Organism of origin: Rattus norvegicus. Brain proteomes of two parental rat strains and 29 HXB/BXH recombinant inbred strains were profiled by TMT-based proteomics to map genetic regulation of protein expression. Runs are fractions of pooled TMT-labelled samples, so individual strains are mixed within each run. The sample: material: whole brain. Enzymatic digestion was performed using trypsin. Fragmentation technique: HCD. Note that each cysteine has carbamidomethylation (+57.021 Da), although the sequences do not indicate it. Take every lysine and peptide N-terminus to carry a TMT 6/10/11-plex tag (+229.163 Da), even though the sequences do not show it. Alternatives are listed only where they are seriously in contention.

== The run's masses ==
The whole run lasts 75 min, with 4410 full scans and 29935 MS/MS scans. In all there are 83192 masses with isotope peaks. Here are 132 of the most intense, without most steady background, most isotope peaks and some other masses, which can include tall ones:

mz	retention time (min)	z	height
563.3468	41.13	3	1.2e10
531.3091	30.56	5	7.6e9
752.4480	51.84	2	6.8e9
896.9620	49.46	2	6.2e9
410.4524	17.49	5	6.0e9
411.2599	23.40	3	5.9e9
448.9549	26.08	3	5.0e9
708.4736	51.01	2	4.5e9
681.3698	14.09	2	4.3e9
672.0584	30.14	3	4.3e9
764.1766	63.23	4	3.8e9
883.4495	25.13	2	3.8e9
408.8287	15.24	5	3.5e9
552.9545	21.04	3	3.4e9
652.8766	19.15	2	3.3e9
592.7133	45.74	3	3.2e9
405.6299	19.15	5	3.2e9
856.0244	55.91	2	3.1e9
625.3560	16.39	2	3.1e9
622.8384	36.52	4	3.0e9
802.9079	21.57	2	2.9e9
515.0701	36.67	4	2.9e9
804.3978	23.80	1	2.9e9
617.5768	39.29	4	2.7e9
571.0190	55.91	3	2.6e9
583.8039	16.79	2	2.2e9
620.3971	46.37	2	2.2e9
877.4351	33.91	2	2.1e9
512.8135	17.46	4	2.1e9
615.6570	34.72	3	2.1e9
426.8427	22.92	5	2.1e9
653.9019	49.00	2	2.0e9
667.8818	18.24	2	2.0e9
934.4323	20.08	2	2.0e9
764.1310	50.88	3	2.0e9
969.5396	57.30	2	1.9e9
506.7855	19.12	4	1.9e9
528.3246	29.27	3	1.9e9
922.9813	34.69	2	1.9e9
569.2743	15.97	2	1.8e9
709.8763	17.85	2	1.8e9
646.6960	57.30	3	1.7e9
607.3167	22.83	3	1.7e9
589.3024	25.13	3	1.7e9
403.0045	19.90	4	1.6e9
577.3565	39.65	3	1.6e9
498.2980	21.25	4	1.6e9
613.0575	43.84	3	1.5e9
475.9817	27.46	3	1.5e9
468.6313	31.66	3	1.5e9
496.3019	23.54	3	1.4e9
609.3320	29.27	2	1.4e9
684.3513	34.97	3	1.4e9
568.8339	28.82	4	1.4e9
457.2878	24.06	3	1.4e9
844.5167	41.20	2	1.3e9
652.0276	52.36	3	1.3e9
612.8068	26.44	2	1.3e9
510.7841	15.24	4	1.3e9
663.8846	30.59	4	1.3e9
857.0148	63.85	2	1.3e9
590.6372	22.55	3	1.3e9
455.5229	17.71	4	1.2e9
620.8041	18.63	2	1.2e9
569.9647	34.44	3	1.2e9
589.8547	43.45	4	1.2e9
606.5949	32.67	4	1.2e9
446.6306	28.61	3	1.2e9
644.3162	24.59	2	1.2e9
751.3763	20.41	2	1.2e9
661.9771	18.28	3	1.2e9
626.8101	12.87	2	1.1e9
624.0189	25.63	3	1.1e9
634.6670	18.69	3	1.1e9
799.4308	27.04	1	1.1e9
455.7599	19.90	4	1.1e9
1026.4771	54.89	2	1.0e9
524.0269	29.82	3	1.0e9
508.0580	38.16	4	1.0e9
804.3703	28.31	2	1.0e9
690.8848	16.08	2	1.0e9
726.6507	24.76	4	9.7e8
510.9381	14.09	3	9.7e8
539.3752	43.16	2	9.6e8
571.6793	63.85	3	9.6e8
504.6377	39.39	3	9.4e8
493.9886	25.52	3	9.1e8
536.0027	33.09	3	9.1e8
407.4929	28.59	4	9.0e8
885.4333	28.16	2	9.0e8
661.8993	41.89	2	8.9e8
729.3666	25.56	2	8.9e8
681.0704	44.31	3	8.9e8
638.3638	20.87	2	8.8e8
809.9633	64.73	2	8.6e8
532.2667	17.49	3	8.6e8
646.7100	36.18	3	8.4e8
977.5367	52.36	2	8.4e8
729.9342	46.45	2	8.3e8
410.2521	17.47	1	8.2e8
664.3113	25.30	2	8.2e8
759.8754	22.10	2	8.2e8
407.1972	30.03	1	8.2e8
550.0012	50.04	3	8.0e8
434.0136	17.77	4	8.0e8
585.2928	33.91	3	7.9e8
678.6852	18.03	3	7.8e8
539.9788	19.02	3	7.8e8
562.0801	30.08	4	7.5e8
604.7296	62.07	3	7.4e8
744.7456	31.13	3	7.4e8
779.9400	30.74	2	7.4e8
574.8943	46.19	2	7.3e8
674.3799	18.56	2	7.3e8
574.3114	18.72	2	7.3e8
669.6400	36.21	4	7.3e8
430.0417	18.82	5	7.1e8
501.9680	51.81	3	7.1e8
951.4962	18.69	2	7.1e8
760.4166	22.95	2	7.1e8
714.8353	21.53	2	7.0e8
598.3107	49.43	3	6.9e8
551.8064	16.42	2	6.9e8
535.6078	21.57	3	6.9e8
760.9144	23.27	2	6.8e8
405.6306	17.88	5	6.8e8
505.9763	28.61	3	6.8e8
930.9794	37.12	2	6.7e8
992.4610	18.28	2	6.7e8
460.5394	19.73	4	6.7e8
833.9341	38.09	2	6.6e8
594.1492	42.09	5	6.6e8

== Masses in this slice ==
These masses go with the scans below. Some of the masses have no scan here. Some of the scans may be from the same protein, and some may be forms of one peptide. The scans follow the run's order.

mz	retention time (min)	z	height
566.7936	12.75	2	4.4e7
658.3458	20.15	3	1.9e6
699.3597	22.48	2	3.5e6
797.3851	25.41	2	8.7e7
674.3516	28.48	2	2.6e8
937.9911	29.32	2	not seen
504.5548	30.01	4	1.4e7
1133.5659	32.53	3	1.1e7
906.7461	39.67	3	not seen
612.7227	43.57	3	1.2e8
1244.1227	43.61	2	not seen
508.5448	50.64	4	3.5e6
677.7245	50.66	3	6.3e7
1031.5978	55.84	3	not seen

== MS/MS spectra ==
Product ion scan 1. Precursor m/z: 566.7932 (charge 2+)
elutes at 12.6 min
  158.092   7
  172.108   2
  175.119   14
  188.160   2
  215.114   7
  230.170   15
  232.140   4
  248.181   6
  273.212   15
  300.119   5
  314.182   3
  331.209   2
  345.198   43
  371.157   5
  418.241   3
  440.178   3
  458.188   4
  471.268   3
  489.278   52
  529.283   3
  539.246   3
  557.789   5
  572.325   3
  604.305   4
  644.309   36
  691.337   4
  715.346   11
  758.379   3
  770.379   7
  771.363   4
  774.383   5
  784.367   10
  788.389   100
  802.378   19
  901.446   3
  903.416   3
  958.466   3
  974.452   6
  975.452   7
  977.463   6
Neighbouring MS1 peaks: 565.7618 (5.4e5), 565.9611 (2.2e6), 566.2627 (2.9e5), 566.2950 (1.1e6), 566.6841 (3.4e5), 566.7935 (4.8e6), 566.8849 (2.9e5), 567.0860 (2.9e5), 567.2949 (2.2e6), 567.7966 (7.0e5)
Fragment assignments: y1 +R (175.119), y2 +G (232.140), y3 +V (331.209), y4 +S (418.241), y5 +A (489.278), y6 +D (604.305), y7 +S (691.337), y8 +P (788.389), b1 +D (345.198), b3 +PS (529.283), b4 +D (644.309), b5 +A (715.346), b6 +S (802.378), b7 +V (901.446), b8 +G (958.466), y1-NH3 (158.092), y2-NH3 (215.114), y3-NH3 (314.182), y5-H2O (471.268), y8-H2O (770.379), y8-NH3 (771.363), b6-H2O (784.367), a6 (774.383), precursor-H2O²⁺ (557.789), internal-PSD (300.119), internal-PSDA (371.157), internal-PSDAS (458.188), whole tag (230.170)
What it could be:
- DPSDASVGR - confident

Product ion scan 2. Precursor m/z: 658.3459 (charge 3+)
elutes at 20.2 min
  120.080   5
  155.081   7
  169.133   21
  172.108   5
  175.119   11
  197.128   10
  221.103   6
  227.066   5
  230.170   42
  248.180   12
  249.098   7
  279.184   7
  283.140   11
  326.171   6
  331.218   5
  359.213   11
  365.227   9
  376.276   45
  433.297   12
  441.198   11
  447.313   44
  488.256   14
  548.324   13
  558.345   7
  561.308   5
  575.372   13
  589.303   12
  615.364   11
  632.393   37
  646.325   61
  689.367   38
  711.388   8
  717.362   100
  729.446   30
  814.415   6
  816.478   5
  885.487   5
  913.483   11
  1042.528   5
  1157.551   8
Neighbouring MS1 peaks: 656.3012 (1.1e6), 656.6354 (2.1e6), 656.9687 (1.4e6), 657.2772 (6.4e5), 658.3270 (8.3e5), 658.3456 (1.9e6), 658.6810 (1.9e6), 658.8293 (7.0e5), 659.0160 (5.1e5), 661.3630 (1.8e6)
Fragment assignments: y1 +K (376.276), y2 +A (447.313), y3 +Q (575.372), y4 +G (632.393), y5 +P (729.446), y5²⁺ (365.227), y6 +S (816.478), b1 +E (359.213), b2 +E (488.256), b3 +T (589.303), b4 +G (646.325), b5 +A (717.362), b6 +P (814.415), b7 +V (913.483), b8 +E (1042.528), b9 +D (1157.551), y3-NH3 (558.345), y4-NH3 (615.364), a1 (331.218), a3 (561.308), a5 (689.367), a7 (885.487), internal-PG (155.081), internal-PV-CO (169.133), internal-PV (197.128), internal-PGQ (283.140), internal-PVE (326.171), internal-PVED (441.198), whole tag (230.170)
What it could be:
- EETGAPVEDSPGQAK - confident

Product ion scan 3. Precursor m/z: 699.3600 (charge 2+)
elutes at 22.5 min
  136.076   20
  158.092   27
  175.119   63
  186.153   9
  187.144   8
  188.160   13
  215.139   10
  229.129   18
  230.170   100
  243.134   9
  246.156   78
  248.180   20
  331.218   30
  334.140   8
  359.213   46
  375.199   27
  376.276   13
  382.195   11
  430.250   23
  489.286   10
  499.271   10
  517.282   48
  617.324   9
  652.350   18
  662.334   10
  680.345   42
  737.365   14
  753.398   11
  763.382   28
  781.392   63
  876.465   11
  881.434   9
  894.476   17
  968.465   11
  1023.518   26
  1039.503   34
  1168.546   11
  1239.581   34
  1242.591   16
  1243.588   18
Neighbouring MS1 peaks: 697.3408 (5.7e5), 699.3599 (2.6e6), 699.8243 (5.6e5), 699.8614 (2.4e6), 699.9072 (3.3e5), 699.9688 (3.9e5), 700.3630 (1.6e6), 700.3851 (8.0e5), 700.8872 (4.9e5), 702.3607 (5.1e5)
Fragment assignments: y1 +R (175.119), y2 +A (246.156), y3 +E (375.199), y5 +LE (617.324), y7 +YT (881.434), y8 +S (968.465), y9 +A (1039.503), b1 +E (359.213), b2 +A (430.250), b3 +S (517.282), b4 +Y (680.345), b5 +T (781.392), b6 +L (894.476), b7 +E (1023.518), y1-NH3 (158.092), y2-NH3 (229.129), b3-H2O (499.271), b4-H2O (662.334), b5-H2O (763.382), b6-H2O (876.465), a1 (331.218), a3 (489.286), a4 (652.350), a5 (753.398), internal-TL-CO (187.144), internal-TL (215.139), internal-LE (243.134), immonium Y (136.076), whole tag (230.170)
What it could be:
- EASYTLEEAR - confident

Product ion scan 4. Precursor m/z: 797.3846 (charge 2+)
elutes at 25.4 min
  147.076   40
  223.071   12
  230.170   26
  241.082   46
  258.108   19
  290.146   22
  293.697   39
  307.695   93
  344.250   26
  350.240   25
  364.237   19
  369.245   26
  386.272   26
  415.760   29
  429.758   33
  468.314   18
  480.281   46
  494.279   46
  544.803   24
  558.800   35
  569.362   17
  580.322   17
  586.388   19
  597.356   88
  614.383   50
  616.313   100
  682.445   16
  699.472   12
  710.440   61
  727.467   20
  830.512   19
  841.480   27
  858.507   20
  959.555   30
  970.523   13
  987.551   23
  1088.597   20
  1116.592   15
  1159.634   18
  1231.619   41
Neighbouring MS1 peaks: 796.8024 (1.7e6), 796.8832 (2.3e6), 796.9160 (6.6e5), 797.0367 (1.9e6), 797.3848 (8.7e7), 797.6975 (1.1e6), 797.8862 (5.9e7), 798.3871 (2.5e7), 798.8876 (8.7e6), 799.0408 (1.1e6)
Fragment assignments: y1 +Q (147.076), b1 +R (386.272), b3 +VE (614.383), b4 +I (727.467), b5 +M (858.507), b5²⁺ (429.758), b6 +E (987.551), b6²⁺ (494.279), b7 +E (1116.592), b7²⁺ (558.800), b8 +D (1231.619), b8²⁺ (616.313), y2-H2O (258.108), b2-NH3 (468.314), b3-NH3 (597.356), b4-NH3 (710.440), b5-NH3 (841.480), b6-NH3 (970.523), a3 (586.388), a4 (699.472), a5 (830.512), a6 (959.555), a7 (1088.597), whole tag (230.170)
What it could be:
- RVEIMEEDSEQ - confident

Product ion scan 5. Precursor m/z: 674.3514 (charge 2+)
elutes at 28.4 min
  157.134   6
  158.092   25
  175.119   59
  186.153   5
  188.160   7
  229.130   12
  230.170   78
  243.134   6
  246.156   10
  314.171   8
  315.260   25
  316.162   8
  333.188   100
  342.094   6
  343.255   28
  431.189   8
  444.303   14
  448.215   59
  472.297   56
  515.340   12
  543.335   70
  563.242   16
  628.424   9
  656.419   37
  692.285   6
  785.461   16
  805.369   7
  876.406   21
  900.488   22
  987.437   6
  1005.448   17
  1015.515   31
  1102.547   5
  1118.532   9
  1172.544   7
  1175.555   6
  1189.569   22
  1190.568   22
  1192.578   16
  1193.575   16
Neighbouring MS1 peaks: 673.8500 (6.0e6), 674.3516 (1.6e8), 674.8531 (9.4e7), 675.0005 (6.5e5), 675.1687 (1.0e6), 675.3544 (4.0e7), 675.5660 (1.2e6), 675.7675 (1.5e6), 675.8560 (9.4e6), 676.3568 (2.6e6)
Fragment assignments: y1 +R (175.119), y2 +A (246.156), y3 +S (333.188), y4 +D (448.215), y5 +D (563.242), y6 +E (692.285), y7 +I (805.369), y8 +A (876.406), y9 +E (1005.448), b1 +L (343.255), b2 +E (472.297), b3 +A (543.335), b4 +I (656.419), b5 +E (785.461), b6 +D (900.488), b7 +D (1015.515), b8 +S (1102.547), y1-NH3 (158.092), y2-NH3 (229.130), y3-NH3 (316.162), y4-NH3 (431.189), y9-H2O (987.437), a1 (315.260), a2 (444.303), a3 (515.340), a4 (628.424), internal-IE (243.134), internal-EAI (314.171), whole tag (230.170)
What it could be:
- LEAIEDDSAR - confident

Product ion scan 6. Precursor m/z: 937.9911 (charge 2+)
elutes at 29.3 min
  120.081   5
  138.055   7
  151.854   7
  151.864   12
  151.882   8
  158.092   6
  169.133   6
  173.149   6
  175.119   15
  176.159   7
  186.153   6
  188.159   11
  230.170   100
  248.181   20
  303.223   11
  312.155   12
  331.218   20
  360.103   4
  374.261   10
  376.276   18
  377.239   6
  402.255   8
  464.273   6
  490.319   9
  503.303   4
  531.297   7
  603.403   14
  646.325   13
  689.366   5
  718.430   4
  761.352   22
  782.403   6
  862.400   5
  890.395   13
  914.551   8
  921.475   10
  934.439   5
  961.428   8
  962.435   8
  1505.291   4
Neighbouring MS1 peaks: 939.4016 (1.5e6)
Fragment assignments: y1 +K (376.276), y2 +N (490.319), y3 +L (603.403), y4 +D (718.430), y6 +PV (914.551), b1 +T (331.218), b2 +A (402.255), b3 +E (531.297), b4 +D (646.325), b5 +D (761.352), b6 +E (890.395), b7 +A (961.428), a1 (303.223), a2 (374.261), a3 (503.303), a6 (862.400), internal-PVD (312.155), internal-EDD (360.103), whole tag (230.170), b7+i (962.435)
What it could be:
- TAEDDEAPVDLNK - confident

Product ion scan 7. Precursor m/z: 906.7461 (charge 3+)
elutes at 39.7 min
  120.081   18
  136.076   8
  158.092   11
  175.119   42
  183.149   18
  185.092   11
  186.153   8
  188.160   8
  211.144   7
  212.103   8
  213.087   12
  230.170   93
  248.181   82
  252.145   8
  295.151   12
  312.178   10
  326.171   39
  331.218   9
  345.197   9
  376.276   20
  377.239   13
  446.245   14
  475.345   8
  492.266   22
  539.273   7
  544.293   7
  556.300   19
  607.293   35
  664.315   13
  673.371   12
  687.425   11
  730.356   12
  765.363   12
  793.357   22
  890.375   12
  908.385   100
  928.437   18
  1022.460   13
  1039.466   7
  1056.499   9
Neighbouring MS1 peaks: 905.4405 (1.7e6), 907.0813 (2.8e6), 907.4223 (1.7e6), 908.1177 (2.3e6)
Fragment assignments: y1 +R (175.119), y2 +H (312.178), y4 +PF (556.300), y9 (928.437), y10 +Q (1056.499), b1 +F (377.239), b2 +D (492.266), b3 +D (607.293), b4 +G (664.315), b5 +E (793.357), b6 +D (908.385), y1-NH3 (158.092), y2-NH3 (295.151), y4-NH3 (539.273), y10-NH3 (1039.466), b6-H2O (890.375), a5 (765.363), internal-PL-CO (183.149), internal-DP-CO (185.092), internal-PL (211.144), internal-NP (212.103), internal-DP (213.087), internal-DPL (326.171), immonium F (120.081), whole tag (230.170)
What it could be:
- FDDGEDPLDAETQQGGGSNPFHR - confident

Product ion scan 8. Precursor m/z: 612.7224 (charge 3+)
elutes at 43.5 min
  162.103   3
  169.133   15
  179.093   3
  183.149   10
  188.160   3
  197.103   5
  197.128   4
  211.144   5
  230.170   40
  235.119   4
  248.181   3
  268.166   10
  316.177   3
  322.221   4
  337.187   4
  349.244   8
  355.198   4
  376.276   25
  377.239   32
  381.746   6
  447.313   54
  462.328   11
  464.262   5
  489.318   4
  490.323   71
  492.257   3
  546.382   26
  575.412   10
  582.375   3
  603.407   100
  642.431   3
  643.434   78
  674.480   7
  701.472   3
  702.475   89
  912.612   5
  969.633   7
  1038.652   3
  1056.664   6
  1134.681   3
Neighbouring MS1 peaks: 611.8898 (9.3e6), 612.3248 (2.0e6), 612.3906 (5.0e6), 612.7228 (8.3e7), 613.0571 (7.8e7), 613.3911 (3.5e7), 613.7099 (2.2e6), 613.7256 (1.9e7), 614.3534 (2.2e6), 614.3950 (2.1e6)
Fragment assignments: y1 +K (376.276), y2 +A (447.313), y3 +V (546.382), y4 +P (643.434), y4²⁺ (322.221), y9 (1134.681), b1 +F (377.239), b2 +L (490.323), b3 +I (603.407), b4 +V (702.475), b6 +PL (912.612), b7 +G (969.633), b8 +S (1056.664), b8-H2O (1038.652), a1 (349.244), a2 (462.328), a3 (575.412), a4 (674.480), internal-VP-CO (169.133), internal-PL-CO (183.149), internal-VP (197.128), internal-PL (211.144), internal-HP (235.119), internal-PLG (268.166), internal-PLGS (355.198), internal-PLGSH (492.257), whole tag (230.170)
What it could be:
- FLIVPLGSHPVAK - confident

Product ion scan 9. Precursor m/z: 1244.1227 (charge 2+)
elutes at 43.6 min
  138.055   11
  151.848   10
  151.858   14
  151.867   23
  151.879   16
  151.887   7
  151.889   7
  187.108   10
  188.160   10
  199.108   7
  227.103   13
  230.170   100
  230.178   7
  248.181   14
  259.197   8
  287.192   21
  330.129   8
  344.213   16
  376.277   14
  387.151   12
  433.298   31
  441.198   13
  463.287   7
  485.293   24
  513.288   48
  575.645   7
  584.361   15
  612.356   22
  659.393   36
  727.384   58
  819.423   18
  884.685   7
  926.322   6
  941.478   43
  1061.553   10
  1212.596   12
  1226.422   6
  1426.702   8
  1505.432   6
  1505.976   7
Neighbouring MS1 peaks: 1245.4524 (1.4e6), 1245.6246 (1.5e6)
Fragment assignments: y1 +K (376.277), y2 +G (433.298), y4 +PE (659.393), y5 +C (819.423), y7 +IE (1061.553), b1 +G (287.192), b3 +PE (513.288), b4 +V (612.356), b5 +D (727.384), b7 +VD (941.478), b10 +VGD (1212.596), b12 +VD (1426.702), a1 (259.197), a3 (485.293), a4 (584.361), internal-PE-CO (199.108), internal-PE (227.103), internal-DVD (330.129), internal-DVGD (387.151), internal-PEVD (441.198), whole tag (230.170)
What it could be:
- GPEVDVDVGDVDIECPEGK - confident

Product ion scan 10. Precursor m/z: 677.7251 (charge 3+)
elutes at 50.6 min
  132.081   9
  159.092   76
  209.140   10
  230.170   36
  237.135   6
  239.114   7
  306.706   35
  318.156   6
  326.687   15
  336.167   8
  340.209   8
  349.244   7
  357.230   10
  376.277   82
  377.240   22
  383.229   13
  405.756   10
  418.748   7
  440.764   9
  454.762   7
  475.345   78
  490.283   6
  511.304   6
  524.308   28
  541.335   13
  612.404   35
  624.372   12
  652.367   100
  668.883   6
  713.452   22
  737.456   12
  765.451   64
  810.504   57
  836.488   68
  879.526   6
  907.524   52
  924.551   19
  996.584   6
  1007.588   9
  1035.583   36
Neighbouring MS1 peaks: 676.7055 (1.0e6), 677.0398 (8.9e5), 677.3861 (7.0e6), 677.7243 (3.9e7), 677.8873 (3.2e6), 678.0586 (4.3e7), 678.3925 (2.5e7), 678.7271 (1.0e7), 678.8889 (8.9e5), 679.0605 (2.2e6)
Fragment assignments: y1 +K (376.277), y2 +V (475.345), y3 +H (612.404), y3²⁺ (306.706), y4 +T (713.452), y4²⁺ (357.230), y5 +P (810.504), y5²⁺ (405.756), y6 +W (996.584), b1 +F (377.240), b2 +F (524.308), b3 +Q (652.367), b4 +L (765.451), b5 +A (836.488), b6 +A (907.524), b7 +Q (1035.583), y6-NH3²⁺ (490.283), a1 (349.244), a3 (624.372), a4 (737.456), a6 (879.526), a7 (1007.588), internal-HV-CO (209.140), internal-HV (237.135), internal-TH (239.114), internal-PTH-H2O (318.156), internal-PTH (336.167), immonium W (159.092), whole tag (230.170)
What it could be:
- FFQLAAQWPTHVK - confident

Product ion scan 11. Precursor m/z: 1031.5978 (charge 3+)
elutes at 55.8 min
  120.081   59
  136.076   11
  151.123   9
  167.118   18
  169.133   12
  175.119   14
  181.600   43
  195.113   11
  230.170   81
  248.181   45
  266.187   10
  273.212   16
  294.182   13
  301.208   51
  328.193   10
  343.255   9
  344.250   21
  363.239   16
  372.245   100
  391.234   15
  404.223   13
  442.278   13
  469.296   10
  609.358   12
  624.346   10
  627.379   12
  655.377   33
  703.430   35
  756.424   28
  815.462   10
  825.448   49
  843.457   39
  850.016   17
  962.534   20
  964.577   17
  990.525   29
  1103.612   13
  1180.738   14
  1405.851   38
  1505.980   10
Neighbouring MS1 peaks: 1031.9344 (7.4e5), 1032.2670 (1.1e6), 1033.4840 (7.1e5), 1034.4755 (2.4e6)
Fragment assignments: y1 +R (175.119), y4 +PGL (442.278), y10 (1180.738), y13 +PGA (1405.851), y13²⁺ (703.430), y16²⁺ +PPV (850.016), b1 +A (301.208), b2 +A (372.245), b3 +P (469.296), b4 +W (655.377), b5 +T (756.424), b6 +S (843.457), b7 +F (990.525), b8 +L (1103.612), b6-H2O (825.448), a1 (273.212), a2 (344.250), a4 (627.379), a6 (815.462), a7 (962.534), internal-PP-CO (167.118), internal-PP (195.113), internal-PPV (294.182), internal-PPPV (391.234), immonium F (120.081), whole tag (230.170)
What it could be:
- AAPWTSFLPPPPPVPGAGLGPGKPGLR - confident

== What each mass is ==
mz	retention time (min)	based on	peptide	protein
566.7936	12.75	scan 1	DPSDASVGR	Chgb
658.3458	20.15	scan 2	EETGAPVEDSPGQAK	Chgb
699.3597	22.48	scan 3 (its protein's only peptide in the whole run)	EASYTLEEAR	LINE-1 retrotransposable element ORF1 protein (Q6QI32) (rests on one peptide)
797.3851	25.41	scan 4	RVEIMEEDSEQ	Usp14
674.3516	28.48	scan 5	LEAIEDDSAR	Usp14
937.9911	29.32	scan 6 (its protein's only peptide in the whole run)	TAEDDEAPVDLNK	Pik3c2a (rests on one peptide)
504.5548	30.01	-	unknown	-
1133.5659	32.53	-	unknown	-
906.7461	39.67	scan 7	FDDGEDPLDAETQQGGGSNPFHR	Dnajc3
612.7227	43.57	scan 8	FLIVPLGSHPVAK	Pacs1
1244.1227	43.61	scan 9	GPEVDVDVGDVDIECPEGK	Ahnak
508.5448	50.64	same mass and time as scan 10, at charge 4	FFQLAAQWPTHVK	Pacs1
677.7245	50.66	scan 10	FFQLAAQWPTHVK	Pacs1
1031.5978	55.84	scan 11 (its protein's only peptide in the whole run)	AAPWTSFLPPPPPVPGAGLGPGKPGLR	Smn1 (rests on one peptide)

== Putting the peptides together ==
- Scans 1 and 2: 2 peptides of Secretogranin-1 (Chgb, O35314). These scans cover residues 88-96 and 102-116 of its 675 residues.
- Scans 4 and 5: 2 peptides of Ubiquitin carboxyl-terminal hydrolase (Usp14, Q5U2N2). These scans cover residues 215-224 and 483-493 of its 493 residues.
- Scans 8 and 10: 2 peptides of Phosphofurin acidic cluster sorting protein 1 (Pacs1, O88588). These scans cover residues 657-669 and 936-948 of its 961 residues.